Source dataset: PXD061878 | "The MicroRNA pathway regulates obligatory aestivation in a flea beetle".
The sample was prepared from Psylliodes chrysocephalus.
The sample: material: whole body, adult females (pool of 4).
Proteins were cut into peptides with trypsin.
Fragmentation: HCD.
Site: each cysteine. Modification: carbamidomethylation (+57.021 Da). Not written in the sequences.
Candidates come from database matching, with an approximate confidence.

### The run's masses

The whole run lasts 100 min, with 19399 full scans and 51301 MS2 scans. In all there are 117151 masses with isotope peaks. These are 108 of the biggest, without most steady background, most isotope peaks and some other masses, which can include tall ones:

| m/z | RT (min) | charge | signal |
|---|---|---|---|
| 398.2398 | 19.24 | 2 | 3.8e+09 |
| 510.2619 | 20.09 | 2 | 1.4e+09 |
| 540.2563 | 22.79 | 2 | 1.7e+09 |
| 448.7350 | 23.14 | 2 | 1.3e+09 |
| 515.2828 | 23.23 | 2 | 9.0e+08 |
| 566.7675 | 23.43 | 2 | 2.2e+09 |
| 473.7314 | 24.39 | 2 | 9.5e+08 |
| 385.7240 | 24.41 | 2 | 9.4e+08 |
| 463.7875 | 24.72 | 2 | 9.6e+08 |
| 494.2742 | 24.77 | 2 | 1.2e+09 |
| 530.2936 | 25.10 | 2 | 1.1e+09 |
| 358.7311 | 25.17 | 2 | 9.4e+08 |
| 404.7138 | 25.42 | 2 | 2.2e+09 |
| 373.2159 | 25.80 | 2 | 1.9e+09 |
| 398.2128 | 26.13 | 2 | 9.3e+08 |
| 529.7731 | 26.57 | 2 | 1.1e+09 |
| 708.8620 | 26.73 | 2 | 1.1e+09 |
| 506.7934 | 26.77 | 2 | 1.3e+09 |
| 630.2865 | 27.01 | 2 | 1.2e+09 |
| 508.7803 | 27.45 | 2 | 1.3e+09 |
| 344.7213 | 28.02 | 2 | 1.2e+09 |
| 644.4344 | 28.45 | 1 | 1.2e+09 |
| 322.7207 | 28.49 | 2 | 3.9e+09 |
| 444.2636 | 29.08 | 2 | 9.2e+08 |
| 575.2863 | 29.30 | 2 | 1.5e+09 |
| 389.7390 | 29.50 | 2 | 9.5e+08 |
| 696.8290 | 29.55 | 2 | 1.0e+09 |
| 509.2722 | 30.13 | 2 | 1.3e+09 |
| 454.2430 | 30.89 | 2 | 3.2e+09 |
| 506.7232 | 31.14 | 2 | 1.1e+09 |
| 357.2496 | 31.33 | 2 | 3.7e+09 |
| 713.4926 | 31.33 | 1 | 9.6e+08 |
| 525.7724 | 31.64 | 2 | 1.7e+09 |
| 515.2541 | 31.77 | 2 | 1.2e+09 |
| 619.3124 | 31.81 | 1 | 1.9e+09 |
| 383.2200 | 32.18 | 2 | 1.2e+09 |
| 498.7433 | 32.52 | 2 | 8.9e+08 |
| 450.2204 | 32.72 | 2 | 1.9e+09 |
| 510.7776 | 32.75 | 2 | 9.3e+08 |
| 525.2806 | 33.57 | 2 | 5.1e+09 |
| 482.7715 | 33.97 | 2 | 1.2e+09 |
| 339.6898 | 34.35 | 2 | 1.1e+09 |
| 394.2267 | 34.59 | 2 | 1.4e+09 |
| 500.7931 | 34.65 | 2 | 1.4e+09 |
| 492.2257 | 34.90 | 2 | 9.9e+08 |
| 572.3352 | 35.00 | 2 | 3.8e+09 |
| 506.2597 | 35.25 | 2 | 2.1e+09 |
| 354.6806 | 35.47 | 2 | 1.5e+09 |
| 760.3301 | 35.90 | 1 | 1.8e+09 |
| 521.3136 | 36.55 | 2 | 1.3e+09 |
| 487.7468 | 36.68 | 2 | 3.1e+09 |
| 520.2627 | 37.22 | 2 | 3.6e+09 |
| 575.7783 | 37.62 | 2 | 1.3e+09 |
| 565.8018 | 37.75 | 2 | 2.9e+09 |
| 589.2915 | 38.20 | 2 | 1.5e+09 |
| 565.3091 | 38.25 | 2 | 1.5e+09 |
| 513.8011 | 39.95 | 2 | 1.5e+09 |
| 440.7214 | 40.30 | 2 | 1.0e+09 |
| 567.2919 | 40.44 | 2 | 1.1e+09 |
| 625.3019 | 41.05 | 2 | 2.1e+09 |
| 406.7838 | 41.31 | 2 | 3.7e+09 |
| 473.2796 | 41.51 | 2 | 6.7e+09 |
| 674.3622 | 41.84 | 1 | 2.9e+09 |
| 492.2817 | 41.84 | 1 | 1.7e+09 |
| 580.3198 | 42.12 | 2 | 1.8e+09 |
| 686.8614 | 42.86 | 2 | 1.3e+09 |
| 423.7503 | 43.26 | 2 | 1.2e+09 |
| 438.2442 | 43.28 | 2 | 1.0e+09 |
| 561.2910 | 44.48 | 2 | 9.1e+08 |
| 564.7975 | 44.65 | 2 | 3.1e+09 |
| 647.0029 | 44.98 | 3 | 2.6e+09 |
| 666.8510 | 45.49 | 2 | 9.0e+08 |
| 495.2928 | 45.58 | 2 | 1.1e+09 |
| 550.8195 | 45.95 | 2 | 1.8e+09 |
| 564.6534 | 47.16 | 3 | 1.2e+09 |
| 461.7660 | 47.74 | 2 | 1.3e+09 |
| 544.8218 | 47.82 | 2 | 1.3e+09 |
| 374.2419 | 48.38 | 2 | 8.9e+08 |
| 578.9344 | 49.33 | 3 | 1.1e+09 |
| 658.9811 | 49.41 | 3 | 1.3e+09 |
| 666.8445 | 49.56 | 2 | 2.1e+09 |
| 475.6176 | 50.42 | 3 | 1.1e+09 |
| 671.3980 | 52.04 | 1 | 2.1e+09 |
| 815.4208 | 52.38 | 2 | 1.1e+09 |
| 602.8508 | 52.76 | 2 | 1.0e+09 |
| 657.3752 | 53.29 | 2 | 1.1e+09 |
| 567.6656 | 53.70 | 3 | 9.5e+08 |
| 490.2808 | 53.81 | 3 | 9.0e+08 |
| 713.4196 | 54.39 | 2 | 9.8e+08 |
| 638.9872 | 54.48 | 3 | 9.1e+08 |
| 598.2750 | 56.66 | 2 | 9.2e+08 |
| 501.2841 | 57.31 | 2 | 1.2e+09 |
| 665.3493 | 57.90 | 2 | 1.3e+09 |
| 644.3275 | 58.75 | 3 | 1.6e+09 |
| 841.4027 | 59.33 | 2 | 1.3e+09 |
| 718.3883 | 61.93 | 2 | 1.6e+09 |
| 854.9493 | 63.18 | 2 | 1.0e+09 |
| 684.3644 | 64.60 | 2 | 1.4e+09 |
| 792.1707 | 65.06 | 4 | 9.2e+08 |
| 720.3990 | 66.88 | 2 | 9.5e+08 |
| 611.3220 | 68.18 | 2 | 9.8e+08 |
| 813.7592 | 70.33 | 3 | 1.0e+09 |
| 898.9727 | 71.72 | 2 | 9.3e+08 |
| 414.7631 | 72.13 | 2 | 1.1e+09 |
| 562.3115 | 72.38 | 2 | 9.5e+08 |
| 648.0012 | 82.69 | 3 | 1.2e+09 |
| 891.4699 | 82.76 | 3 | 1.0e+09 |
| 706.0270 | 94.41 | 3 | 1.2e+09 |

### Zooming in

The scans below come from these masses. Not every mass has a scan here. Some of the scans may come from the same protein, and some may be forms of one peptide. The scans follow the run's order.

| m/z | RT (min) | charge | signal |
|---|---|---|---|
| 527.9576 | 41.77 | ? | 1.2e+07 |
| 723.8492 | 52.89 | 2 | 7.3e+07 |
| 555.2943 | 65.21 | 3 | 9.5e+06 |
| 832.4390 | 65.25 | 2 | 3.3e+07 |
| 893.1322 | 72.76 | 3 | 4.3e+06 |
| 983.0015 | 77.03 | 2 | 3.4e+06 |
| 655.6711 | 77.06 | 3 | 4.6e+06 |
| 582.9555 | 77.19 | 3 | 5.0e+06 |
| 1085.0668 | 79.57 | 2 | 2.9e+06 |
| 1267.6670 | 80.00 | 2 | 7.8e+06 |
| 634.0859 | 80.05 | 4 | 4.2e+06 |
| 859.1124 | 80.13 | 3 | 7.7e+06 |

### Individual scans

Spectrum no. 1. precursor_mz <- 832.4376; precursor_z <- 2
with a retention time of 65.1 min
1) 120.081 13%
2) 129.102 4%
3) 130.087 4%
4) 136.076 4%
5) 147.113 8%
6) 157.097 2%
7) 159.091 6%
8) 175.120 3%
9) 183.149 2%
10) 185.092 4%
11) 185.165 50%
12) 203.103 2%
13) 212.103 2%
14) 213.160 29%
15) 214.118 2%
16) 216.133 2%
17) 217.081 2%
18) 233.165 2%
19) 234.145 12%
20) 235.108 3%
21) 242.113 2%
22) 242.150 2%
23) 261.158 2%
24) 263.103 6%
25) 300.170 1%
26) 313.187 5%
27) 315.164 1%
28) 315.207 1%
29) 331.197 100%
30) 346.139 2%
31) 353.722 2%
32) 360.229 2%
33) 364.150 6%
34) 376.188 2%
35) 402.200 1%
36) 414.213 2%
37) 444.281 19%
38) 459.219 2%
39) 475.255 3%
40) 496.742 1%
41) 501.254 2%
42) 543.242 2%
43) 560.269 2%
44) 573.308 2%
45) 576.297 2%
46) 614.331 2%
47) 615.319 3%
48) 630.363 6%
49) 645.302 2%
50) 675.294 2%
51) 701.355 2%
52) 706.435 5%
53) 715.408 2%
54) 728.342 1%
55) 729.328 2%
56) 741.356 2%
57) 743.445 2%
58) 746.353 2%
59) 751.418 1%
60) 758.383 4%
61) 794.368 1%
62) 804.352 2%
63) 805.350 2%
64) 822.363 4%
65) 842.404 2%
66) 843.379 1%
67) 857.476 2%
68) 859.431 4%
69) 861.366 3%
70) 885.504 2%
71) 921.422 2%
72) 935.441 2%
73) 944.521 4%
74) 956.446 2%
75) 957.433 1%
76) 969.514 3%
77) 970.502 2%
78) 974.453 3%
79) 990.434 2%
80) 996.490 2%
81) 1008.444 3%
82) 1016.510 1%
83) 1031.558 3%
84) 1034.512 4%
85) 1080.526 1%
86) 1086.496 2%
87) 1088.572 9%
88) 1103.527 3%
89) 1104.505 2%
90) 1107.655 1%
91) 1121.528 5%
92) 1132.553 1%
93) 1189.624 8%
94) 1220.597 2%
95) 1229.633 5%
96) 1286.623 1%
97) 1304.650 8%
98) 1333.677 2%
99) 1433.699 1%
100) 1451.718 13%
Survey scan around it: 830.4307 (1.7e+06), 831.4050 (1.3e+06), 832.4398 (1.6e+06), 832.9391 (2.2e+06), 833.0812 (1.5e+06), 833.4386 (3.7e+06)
Matches:
* VIFDTGSSNLWIPSK, probability 99%
Source protein: Peptidase A1 domain-containing protein (PSYICH_LOCUS2317, A0A9P0CCU8)
Ion assignments: {"imm(F)": 120.081, "y1-H2O+": 129.102, "y1-NH3+": 130.087, "y1+": 147.113, "PS-CO internal": 157.097, "imm(W)": 159.091, "PS internal": 185.092, "a2+": 185.165, "b2+": 213.160, "y2-H2O+": 216.133, "DT internal": 217.081, "IF-CO internal": 233.165, "y2+": 234.145, "FD-CO internal": 235.108, "IF internal": 261.158, "FD internal": 263.103, "LW internal": 300.170, "y3-H2O+": 313.187, "SNL internal": 315.164, "y3+": 331.197, "FDT-H2O internal": 346.139, "b3+": 360.229, "FDT internal": 364.150, "IFD internal": 376.188, "SSNL internal": 402.200, "NLW internal": 414.213, "y4+": 444.281, "b4+": 475.255, "b5+": 576.297, "b6-H2O+": 615.319, "y5+": 630.363, "y6+": 743.445, "y8+": 944.521, "b10-H2O+": 1016.510, "y9+": 1031.558, "b10+": 1034.512, "y10+": 1088.572, "y11+": 1189.624, "b11+": 1220.597, "y12+": 1304.650, "b12+": 1333.677, "y13-H2O+": 1433.699, "y13+": 1451.718}

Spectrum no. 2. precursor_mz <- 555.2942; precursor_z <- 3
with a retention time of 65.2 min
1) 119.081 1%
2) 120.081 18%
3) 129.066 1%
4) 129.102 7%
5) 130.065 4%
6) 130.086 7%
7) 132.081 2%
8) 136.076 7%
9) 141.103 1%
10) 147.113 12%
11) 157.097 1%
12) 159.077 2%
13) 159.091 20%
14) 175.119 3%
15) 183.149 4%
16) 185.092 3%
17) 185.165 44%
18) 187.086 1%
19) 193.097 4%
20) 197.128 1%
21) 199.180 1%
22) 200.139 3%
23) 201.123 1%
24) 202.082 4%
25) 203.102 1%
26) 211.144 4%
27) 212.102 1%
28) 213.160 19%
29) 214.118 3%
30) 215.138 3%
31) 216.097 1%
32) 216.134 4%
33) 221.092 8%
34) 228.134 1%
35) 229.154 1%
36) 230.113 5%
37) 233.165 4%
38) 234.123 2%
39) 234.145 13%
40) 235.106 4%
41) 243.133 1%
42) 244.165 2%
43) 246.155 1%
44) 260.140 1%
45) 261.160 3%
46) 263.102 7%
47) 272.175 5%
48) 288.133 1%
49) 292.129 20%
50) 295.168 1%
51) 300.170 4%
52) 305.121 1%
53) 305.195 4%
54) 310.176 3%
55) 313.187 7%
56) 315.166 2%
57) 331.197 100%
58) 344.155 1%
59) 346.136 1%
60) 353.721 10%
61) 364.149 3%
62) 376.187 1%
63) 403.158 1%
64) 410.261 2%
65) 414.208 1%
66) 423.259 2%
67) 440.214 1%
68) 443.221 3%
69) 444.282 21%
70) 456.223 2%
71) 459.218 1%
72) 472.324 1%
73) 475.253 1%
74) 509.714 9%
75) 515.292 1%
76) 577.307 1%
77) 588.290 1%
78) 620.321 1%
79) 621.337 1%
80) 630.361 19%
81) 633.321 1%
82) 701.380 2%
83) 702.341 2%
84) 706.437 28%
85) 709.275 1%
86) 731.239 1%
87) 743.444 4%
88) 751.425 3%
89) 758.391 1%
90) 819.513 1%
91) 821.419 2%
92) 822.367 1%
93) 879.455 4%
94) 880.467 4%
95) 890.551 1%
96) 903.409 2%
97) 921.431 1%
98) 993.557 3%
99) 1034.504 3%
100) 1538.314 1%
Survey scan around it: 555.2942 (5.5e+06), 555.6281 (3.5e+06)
The same neutral mass as scan 1, at another charge and at about the same time. The peaks in common include that scan's b4+, b10+, y1+, y2+, y3+, y4+, y5+ and y6+.
Matches:
* VIFDTGSSNLWIPSK, probability 99%
Source protein: Peptidase A1 domain-containing protein (PSYICH_LOCUS2317, A0A9P0CCU8)
Ion assignments: {"imm(F)": 120.081, "y1-H2O+": 129.102, "y1-NH3+": 130.086, "y1+": 147.113, "y3-H2O++": 157.097, "TG internal": 159.077, "imm(W)": 159.091, "IP-CO internal": 183.149, "PS internal": 185.092, "a2+": 185.165, "NL-CO internal": 200.139, "SN internal": 202.082, "IP internal": 211.144, "b2+": 213.160, "y2-H2O+": 216.134, "NL internal": 228.134, "IF-CO internal": 233.165, "y2+": 234.145, "FD-CO internal": 235.106, "IF internal": 261.160, "FD internal": 263.102, "LW-CO internal": 272.175, "LW internal": 300.170, "y3-H2O+": 313.187, "y3+": 331.197, "GSSN internal": 346.136, "FDT internal": 364.149, "IFD internal": 376.187, "y4+": 444.282, "b4+": 475.253, "y5+": 630.361, "b6+": 633.321, "b7-H2O+": 702.341, "y6+": 743.444, "b9+": 921.431, "b10+": 1034.504}
Further peaks fit a co-eluting peptide: VNTQILLENTLLYK (3+, m/z 554.65): b2+ 214.118, y2+ 310.176, b3+ 315.166, y3+ 423.259, b4+ 443.221, y8+ 993.557

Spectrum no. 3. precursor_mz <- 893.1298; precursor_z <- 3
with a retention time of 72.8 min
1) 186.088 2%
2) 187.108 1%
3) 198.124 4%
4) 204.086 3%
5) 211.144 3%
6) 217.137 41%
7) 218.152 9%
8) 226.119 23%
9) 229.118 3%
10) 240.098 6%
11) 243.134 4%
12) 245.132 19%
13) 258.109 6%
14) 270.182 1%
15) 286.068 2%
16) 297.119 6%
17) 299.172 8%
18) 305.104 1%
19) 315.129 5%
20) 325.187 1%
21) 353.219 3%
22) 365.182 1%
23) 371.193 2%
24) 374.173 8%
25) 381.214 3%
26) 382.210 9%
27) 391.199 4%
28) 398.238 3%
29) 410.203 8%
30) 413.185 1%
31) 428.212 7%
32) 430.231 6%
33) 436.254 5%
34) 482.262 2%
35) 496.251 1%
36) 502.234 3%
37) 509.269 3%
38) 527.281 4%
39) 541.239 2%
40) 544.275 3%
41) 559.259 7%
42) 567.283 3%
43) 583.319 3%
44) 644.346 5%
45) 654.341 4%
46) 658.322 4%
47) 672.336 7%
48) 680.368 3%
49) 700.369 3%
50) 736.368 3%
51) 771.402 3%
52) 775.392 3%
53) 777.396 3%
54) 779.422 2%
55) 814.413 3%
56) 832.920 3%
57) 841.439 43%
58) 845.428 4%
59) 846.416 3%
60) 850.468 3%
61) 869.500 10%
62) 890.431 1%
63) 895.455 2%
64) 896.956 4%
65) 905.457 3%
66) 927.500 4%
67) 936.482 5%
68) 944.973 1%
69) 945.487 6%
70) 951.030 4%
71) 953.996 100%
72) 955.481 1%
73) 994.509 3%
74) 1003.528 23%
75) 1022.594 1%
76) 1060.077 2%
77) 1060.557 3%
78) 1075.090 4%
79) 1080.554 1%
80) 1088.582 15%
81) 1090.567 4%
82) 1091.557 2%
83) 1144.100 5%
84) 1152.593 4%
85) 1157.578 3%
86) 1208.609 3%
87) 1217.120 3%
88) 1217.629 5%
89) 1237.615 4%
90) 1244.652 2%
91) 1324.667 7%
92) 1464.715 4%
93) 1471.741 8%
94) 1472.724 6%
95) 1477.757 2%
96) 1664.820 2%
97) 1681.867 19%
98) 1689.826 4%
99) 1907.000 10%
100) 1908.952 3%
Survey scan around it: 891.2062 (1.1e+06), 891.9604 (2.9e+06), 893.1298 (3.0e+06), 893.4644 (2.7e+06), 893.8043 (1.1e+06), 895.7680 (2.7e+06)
Matches:
* MIEQGLVPQPIFSFYLNRNPDAK, probability 99%
Source protein: Peptidase A1 domain-containing protein (PSYICH_LOCUS2317, A0A9P0CCU8)
Ion assignments: {"QG internal": 186.088, "PQ-CO internal": 198.124, "PI internal": 211.144, "a2+": 217.137, "y2+": 218.152, "PQ internal": 226.119, "EQ-H2O internal": 240.098, "IE internal": 243.134, "b2+": 245.132, "EQ internal": 258.109, "GLV internal": 270.182, "EQG-H2O internal": 297.119, "QGL internal": 299.172, "EQG internal": 315.129, "VPQ internal": 325.187, "IEQ internal": 371.193, "b3+": 374.173, "YLN internal": 391.199, "QGLV internal": 398.238, "IEQG internal": 428.212, "y4+": 430.231, "PQPI internal": 436.254, "b4+": 502.234, "b5-H2O+": 541.239, "y5+": 544.275, "b5+": 559.259, "a6+": 644.346, "b6-H2O+": 654.341, "b6+": 672.336, "y6+": 700.369, "y12++": 736.368, "b7+": 771.402, "y7+": 814.413, "y14-NH3++": 832.920, "y14++": 841.439, "y15-NH3++": 896.956, "y15++": 905.457, "y8+": 927.500, "y16-H2O++": 944.973, "y16-NH3++": 945.487, "y16++": 953.996, "y17-H2O++": 994.509, "y17++": 1003.528, "y18++": 1060.077, "y19++": 1088.582, "y9+": 1090.567, "y20-NH3++": 1144.100, "y20++": 1152.593, "y21-NH3++": 1208.609, "y21++": 1217.120, "y21++ isotope": 1217.629, "y10+": 1237.615, "y11+": 1324.667, "y12+": 1471.741, "y14-NH3+": 1664.820, "y14+": 1681.867, "y16+": 1907.000}

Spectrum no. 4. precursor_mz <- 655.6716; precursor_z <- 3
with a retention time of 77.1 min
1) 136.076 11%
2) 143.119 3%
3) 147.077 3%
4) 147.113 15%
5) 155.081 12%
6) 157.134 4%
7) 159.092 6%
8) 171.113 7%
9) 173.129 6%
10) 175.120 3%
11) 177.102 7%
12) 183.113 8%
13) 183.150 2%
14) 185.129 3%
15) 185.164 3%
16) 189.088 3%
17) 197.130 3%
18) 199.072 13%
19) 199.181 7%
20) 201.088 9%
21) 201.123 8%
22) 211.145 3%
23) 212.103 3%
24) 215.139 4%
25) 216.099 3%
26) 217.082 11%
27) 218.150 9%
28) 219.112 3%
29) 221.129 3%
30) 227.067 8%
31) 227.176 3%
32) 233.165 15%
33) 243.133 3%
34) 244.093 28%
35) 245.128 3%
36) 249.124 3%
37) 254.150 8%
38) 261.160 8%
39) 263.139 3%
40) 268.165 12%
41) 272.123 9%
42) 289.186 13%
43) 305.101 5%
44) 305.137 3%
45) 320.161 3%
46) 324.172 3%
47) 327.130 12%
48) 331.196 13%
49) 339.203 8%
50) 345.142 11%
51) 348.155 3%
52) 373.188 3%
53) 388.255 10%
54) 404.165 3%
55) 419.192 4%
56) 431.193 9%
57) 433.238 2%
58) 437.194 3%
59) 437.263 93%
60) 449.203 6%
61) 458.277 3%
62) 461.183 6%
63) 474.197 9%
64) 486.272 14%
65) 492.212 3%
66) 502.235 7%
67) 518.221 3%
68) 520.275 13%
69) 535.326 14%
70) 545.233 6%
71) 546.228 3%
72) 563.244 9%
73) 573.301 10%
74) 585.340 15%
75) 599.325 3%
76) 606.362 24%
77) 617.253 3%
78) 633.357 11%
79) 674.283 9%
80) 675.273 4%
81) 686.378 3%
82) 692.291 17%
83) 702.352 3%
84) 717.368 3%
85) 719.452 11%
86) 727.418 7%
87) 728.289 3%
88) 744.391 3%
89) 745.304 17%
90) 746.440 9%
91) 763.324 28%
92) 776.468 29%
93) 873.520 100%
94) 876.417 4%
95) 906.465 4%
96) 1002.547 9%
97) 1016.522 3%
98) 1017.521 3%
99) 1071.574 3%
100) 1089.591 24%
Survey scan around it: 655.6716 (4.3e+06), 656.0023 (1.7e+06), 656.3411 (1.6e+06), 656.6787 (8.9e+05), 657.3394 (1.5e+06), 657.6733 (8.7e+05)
Matches:
* DQTFAEAISEPGLAFVAAK, probability 99%
Source protein: Peptidase A1 domain-containing protein (PSYICH_LOCUS2317, A0A9P0CCU8)
Ion assignments: {"GL-CO internal": 143.119, "y1+": 147.113, "PG internal": 155.081, "AI-CO internal": 157.134, "GL internal": 171.113, "AI internal": 185.129, "SE-CO internal": 189.088, "SE-H2O internal": 199.072, "AE internal": 201.088, "y2-NH3+": 201.123, "a2+": 216.099, "SE internal": 217.082, "y2+": 218.150, "FA internal": 219.112, "TF-CO internal": 221.129, "b2-NH3+": 227.067, "b2+": 244.093, "TF internal": 249.124, "y5++": 268.165, "AEA internal": 272.123, "y3+": 289.186, "TFA internal": 320.161, "b3-H2O+": 327.130, "PGLA internal": 339.203, "b3+": 345.142, "FAE internal": 348.155, "y4+": 388.255, "FAEA internal": 419.192, "y9++": 437.263, "TFAE internal": 449.203, "b4-H2O+": 474.197, "PGLAF internal": 486.272, "b4+": 492.212, "y5+": 535.326, "b5-H2O+": 545.233, "b5-NH3+": 546.228, "b5+": 563.244, "PGLAFV internal": 585.340, "y6+": 606.362, "b6-H2O+": 674.283, "b6-NH3+": 675.273, "b6+": 692.291, "y7+": 719.452, "b7-H2O+": 745.304, "b7+": 763.324, "y8+": 776.468, "y9+": 873.520, "b8+": 876.417, "y10+": 1002.547, "y11-H2O+": 1071.574, "y11+": 1089.591}

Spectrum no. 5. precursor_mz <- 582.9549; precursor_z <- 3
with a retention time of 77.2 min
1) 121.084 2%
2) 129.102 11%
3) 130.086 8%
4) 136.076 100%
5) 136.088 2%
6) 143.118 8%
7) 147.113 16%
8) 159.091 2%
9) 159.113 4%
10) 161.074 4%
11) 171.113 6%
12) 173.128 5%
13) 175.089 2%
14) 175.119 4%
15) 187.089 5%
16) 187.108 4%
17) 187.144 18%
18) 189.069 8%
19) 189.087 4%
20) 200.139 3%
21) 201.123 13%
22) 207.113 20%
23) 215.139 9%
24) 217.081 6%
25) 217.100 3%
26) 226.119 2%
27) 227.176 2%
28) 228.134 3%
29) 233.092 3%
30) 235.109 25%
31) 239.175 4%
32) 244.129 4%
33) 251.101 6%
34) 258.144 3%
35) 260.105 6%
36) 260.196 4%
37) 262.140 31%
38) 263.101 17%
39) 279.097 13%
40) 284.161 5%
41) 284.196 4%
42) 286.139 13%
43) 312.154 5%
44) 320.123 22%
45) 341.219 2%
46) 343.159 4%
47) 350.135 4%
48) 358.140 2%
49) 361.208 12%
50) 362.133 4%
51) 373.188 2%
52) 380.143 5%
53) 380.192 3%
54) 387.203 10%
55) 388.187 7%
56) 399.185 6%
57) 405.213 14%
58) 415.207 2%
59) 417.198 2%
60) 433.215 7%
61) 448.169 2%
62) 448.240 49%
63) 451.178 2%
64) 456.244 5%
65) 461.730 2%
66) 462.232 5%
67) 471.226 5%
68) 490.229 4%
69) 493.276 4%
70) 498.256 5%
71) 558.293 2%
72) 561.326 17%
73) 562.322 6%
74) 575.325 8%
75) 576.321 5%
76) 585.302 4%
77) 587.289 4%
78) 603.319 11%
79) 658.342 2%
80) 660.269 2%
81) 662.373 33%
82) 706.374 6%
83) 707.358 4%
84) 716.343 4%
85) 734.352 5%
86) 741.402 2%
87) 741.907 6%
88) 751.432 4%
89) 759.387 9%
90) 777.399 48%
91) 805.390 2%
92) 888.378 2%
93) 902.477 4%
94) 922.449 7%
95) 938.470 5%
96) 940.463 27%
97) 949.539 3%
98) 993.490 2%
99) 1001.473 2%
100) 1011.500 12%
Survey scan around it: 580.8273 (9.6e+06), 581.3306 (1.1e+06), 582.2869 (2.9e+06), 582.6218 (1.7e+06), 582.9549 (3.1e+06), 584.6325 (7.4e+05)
Matches:
* FDGILGMAYDTISVDK selected as M+2, probability 98%
Source protein: Peptidase A1 domain-containing protein (PSYICH_LOCUS2317, A0A9P0CCU8)
Ion assignments: {"y1-H2O+": 129.102, "y1-NH3+": 130.086, "imm(Y)": 136.076, "GI-CO internal": 143.118, "y1+": 147.113, "SV-CO internal": 159.113, "GM-CO internal": 161.074, "GI internal": 171.113, "IS-CO internal": 173.128, "SV internal": 187.108, "TI-CO internal": 187.144, "GM internal": 189.069, "DT-CO internal": 189.087, "IS internal": 201.123, "TI internal": 215.139, "DT internal": 217.081, "IL internal": 227.176, "a2+": 235.109, "y2-H2O+": 244.129, "YD-CO internal": 251.101, "GMA internal": 260.105, "y2+": 262.140, "b2+": 263.101, "YD internal": 279.097, "GIL internal": 284.196, "DGI internal": 286.139, "b3+": 320.123, "GILG internal": 341.219, "AYD internal": 350.135, "y3+": 361.208, "YDT-H2O internal": 362.133, "LGMA internal": 373.188, "YDT internal": 380.143, "DTIS internal": 417.198, "y4+": 448.240, "y8-H2O++": 461.730, "y8-H2O++ isotope": 462.232, "y5+": 561.326, "b6-H2O+": 585.302, "b6+": 603.319, "y6+": 662.373, "b7-H2O+": 716.343, "b7+": 734.352, "y7-H2O+": 759.387, "y7+": 777.399, "b8+": 805.390, "y8-H2O+": 922.449, "y8+": 940.463, "y9-H2O+": 993.490, "y9+": 1011.500}

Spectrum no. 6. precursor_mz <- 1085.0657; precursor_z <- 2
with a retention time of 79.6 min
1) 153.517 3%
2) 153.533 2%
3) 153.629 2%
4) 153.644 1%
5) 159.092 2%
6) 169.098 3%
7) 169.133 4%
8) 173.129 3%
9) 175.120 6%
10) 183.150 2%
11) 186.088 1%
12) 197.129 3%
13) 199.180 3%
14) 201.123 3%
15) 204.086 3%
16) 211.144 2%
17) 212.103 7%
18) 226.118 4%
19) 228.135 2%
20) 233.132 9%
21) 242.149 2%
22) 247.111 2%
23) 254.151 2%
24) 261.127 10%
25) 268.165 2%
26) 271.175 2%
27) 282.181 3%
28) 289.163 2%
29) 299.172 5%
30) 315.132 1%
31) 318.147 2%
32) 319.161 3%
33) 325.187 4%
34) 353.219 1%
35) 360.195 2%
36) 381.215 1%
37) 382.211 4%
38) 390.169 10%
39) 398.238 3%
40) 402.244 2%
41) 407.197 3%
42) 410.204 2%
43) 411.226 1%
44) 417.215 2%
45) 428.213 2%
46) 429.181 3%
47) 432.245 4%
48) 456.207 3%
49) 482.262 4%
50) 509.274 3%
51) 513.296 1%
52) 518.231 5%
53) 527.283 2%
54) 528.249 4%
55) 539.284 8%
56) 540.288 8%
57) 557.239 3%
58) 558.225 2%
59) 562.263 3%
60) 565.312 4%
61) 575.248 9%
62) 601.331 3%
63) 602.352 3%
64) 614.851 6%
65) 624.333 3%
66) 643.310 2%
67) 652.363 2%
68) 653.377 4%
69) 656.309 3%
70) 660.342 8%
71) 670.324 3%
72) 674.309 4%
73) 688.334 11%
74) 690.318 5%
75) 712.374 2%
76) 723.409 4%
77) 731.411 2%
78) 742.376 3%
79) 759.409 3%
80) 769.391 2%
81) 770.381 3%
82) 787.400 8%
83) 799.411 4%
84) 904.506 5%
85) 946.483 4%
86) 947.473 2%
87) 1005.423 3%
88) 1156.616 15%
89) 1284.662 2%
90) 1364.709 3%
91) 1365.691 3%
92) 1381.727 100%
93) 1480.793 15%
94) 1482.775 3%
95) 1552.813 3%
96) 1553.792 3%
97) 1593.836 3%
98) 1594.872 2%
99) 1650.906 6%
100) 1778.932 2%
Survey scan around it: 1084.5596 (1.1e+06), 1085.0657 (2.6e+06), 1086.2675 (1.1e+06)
Matches:
* M[+15.9949]IEQGLVPQPIFSFYLNR selected as M+1, probability 99%
Source protein: Peptidase A1 domain-containing protein (PSYICH_LOCUS2317, A0A9P0CCU8)
Ion assignments: {"y1+": 175.120, "PI-CO internal": 183.150, "QG internal": 186.088, "b2-CH4SO+": 197.129, "PI internal": 211.144, "PQ internal": 226.118, "LN internal": 228.135, "a2+": 233.132, "b2+": 261.127, "y2+": 289.163, "QGL internal": 299.172, "EQG internal": 315.132, "VPQ internal": 325.187, "b3+": 390.169, "QGLV internal": 398.238, "y3+": 402.244, "IEQG internal": 428.213, "b4+": 518.231, "b5-H2O+": 557.239, "b5-NH3+": 558.225, "y4+": 565.312, "b5+": 575.248, "b6-CH4SO+": 624.333, "a6+": 660.342, "b6-H2O+": 670.324, "b6+": 688.334, "y5+": 712.374, "b7-CH4SO+": 723.409, "a7+": 759.409, "b7-H2O+": 769.391, "b7-NH3+": 770.381, "b7+": 787.400, "y6+": 799.411, "y7+": 946.483, "y9+": 1156.616, "y10+": 1284.662, "y11-NH3+": 1364.709, "y11+": 1381.727, "y12+": 1480.793, "y14+": 1650.906, "y15+": 1778.932}

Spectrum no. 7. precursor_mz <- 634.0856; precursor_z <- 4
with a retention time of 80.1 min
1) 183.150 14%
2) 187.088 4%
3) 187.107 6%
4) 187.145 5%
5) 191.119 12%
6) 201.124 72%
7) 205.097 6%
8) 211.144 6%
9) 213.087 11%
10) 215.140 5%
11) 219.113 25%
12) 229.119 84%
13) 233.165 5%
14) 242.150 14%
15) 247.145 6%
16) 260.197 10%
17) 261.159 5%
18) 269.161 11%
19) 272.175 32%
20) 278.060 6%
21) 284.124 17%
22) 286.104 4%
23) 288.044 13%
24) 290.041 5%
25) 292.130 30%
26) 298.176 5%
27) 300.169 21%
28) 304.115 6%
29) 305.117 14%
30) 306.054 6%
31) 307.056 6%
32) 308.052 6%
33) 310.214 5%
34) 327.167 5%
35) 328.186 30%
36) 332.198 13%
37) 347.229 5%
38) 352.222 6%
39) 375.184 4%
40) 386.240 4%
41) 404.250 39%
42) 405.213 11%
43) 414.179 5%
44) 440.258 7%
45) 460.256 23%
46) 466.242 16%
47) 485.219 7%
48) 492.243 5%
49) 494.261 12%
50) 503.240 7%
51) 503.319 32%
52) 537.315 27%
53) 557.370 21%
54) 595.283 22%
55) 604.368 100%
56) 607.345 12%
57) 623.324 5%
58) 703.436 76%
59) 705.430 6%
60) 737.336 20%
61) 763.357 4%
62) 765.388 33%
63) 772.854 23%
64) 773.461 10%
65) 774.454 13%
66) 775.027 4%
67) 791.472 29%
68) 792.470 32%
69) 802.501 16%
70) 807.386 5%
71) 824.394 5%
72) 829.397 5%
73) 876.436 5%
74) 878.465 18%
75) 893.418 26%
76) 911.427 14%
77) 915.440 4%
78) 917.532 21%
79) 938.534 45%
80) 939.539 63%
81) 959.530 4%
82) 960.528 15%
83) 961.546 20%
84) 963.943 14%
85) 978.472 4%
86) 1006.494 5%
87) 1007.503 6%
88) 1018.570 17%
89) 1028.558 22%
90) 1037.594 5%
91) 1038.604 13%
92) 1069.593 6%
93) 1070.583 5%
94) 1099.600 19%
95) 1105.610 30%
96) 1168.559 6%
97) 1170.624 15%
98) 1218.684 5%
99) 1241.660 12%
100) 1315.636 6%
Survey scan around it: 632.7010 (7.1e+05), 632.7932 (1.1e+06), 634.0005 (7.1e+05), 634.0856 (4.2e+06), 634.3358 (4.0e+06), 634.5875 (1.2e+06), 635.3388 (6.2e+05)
Matches:
* FAIQYGSGSLSGFLSTDVVTVGSLK, probability 99%
Source protein: Peptidase A1 domain-containing protein (PSYICH_LOCUS2317, A0A9P0CCU8)
Ion assignments: {"a2+": 191.119, "b2+": 219.113, "y2+": 260.197, "STD-H2O internal": 286.104, "SGF internal": 292.130, "STD internal": 304.115, "b3+": 332.198, "y3+": 347.229, "y7++": 352.222, "y4-H2O+": 386.240, "y4+": 404.250, "IQY internal": 405.213, "b4+": 460.256, "y5+": 503.319, "y6+": 604.368, "b5+": 623.324, "y7+": 703.436, "y8+": 802.501, "b8+": 824.394, "b9-H2O+": 893.418, "b9+": 911.427, "y9+": 917.532, "b10-H2O+": 1006.494, "b10-H2O+ isotope": 1007.503, "y10+": 1018.570, "y11+": 1105.610, "b12+": 1168.559, "y12+": 1218.684, "b13+": 1315.636}

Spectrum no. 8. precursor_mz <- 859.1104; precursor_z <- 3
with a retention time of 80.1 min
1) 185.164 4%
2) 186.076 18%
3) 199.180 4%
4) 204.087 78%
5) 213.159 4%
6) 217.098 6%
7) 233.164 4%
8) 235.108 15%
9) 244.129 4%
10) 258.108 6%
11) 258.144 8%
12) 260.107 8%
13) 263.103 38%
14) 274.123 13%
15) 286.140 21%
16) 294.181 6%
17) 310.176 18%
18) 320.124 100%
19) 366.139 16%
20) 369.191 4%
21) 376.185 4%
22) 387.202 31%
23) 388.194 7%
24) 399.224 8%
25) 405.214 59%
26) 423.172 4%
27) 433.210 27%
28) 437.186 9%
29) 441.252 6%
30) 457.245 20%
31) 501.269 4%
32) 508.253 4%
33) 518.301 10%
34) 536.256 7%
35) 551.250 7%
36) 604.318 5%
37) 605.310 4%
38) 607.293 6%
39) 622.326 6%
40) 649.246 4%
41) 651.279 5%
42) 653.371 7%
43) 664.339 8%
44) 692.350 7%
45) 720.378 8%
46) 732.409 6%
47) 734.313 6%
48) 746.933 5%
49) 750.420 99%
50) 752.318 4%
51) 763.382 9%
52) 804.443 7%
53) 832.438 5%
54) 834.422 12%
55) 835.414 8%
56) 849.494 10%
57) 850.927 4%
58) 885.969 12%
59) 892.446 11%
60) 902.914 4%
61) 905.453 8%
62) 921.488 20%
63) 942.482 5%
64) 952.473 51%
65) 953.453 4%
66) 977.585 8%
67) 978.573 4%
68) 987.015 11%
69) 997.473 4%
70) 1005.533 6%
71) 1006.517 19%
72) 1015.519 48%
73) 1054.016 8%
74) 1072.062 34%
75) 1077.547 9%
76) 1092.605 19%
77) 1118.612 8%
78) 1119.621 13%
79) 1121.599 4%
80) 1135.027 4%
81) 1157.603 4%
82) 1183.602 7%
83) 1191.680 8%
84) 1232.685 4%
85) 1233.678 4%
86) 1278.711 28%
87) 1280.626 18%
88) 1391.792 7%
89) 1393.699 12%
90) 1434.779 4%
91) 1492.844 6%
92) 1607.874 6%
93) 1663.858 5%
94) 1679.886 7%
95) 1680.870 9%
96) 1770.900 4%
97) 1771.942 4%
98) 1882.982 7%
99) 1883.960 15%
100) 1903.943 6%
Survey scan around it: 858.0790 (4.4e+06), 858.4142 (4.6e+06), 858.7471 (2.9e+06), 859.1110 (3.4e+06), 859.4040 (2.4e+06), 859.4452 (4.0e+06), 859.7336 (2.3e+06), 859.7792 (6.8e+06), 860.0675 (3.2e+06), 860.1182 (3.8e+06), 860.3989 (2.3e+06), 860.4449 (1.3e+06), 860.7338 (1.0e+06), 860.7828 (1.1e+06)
Matches:
* FDGILGMAYDTISVDKVPPVFYK, probability 99%
Source protein: Peptidase A1 domain-containing protein (PSYICH_LOCUS2317, A0A9P0CCU8)
Ion assignments: {"a2+": 235.108, "DK internal": 244.129, "GMA internal": 260.107, "b2+": 263.103, "DGI internal": 286.140, "VPP internal": 294.181, "y2+": 310.176, "b3+": 320.124, "DGIL internal": 399.224, "a4+": 405.214, "GMAY internal": 423.172, "b4+": 433.210, "PPVF internal": 441.252, "y3+": 457.245, "PPVFY internal": 604.318, "y5+": 653.371, "y13++": 746.933, "y6+": 750.420, "y14++": 804.443, "y7+": 849.494, "y15++": 885.969, "y16++": 921.488, "y8+": 977.585, "y17++": 987.015, "y18-H2O++": 1006.517, "y18++": 1015.519, "y19++": 1072.062, "y9+": 1092.605, "y10+": 1191.680, "y11+": 1278.711, "y12+": 1391.792, "y13+": 1492.844, "y14+": 1607.874}

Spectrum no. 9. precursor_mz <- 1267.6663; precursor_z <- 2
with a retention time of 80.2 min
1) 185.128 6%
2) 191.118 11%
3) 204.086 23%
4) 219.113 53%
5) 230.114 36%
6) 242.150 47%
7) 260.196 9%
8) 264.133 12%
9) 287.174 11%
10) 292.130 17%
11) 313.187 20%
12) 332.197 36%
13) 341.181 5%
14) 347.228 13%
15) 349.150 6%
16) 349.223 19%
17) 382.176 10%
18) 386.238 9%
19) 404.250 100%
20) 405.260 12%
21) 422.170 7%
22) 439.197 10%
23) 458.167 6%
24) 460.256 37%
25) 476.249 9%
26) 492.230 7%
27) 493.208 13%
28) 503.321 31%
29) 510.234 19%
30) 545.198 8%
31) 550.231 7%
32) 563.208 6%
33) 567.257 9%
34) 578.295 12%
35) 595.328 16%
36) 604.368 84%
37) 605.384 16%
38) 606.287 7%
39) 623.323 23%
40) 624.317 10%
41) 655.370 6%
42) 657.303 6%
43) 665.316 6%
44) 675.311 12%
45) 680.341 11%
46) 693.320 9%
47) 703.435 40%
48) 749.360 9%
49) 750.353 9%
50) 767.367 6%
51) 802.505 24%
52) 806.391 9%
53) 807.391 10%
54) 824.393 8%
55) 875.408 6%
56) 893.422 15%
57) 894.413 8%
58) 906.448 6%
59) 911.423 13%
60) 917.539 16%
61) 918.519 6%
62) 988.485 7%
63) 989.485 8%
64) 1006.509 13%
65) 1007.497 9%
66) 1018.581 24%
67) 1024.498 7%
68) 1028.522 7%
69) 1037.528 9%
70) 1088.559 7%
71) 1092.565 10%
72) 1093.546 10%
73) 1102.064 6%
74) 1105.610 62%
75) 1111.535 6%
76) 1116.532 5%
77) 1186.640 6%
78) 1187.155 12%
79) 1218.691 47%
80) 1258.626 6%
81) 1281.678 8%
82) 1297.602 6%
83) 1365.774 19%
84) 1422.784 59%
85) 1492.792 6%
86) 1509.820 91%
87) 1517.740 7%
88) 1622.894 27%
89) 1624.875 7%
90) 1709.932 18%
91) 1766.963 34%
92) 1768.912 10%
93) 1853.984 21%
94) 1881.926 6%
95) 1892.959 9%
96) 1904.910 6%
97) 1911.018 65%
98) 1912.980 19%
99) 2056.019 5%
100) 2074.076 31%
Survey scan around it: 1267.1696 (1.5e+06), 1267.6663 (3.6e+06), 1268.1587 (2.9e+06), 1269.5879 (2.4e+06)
Matches:
* FAIQYGSGSLSGFLSTDVVTVGSLK selected as M+1, probability 99%
Source protein: Peptidase A1 domain-containing protein (PSYICH_LOCUS2317, A0A9P0CCU8)
Ion assignments: {"AI internal": 185.128, "a2+": 191.118, "b2+": 219.113, "IQ internal": 242.150, "y2+": 260.196, "QY-CO internal": 264.133, "QY internal": 292.130, "AIQ internal": 313.187, "b3+": 332.197, "y3+": 347.228, "QYG internal": 349.150, "y4-H2O+": 386.238, "y4+": 404.250, "b4+": 460.256, "AIQY internal": 476.249, "y5+": 503.321, "a5+": 595.328, "y6+": 604.368, "b5-NH3+": 606.287, "b5+": 623.323, "b6+": 680.341, "y7+": 703.435, "b7-H2O+": 749.360, "b7-NH3+": 750.353, "b7+": 767.367, "y8+": 802.505, "b8-H2O+": 806.391, "b8-H2O+ isotope": 807.391, "b8+": 824.393, "b9-H2O+": 893.422, "b9-NH3+": 894.413, "b9+": 911.423, "y9+": 917.539, "b10-H2O+": 1006.509, "b10-NH3+": 1007.497, "y10+": 1018.581, "b10+": 1024.498, "y21-H2O++": 1028.522, "y21++": 1037.528, "y22-H2O++": 1092.565, "b11-H2O+": 1093.546, "y11+": 1105.610, "b11+": 1111.535, "y12+": 1218.691, "b13-H2O+": 1297.602, "y13+": 1365.774, "y14+": 1422.784, "y15-NH3+": 1492.792, "y15+": 1509.820, "y16+": 1622.894, "y17+": 1709.932, "y18+": 1766.963, "y19+": 1853.984, "y20+": 1911.018, "y21+": 2074.076}

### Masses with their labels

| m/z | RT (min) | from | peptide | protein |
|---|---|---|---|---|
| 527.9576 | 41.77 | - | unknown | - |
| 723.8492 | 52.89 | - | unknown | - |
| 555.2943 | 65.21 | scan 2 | VIFDTGSSNLWIPSK | Peptidase A1 domain-containing protein (A0A9P0CCU8) |
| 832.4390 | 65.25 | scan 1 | VIFDTGSSNLWIPSK | Peptidase A1 domain-containing protein (A0A9P0CCU8) |
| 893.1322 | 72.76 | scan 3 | MIEQGLVPQPIFSFYLNRNPDAK | Peptidase A1 domain-containing protein (A0A9P0CCU8) |
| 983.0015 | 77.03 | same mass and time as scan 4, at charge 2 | DQTFAEAISEPGLAFVAAK | Peptidase A1 domain-containing protein (A0A9P0CCU8) |
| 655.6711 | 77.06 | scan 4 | DQTFAEAISEPGLAFVAAK | Peptidase A1 domain-containing protein (A0A9P0CCU8) |
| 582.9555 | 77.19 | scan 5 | FDGILGMAYDTISVDK selected as M+2 | Peptidase A1 domain-containing protein (A0A9P0CCU8) |
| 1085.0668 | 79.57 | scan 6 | M[+15.9949]IEQGLVPQPIFSFYLNR selected as M+1 | Peptidase A1 domain-containing protein (A0A9P0CCU8) |
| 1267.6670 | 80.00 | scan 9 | FAIQYGSGSLSGFLSTDVVTVGSLK selected as M+1 | Peptidase A1 domain-containing protein (A0A9P0CCU8) |
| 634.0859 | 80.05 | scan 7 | FAIQYGSGSLSGFLSTDVVTVGSLK | Peptidase A1 domain-containing protein (A0A9P0CCU8) |
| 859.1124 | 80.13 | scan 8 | FDGILGMAYDTISVDKVPPVFYK | Peptidase A1 domain-containing protein (A0A9P0CCU8) |

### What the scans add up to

- Scans 1, 2, 3, 4, 5, 6, 7, 8 and 9: 7 peptides of Peptidase A1 domain-containing protein (PSYICH_LOCUS2317, A0A9P0CCU8). These scans cover residues 81-95, 125-149 and 152-216 of its 385 residues.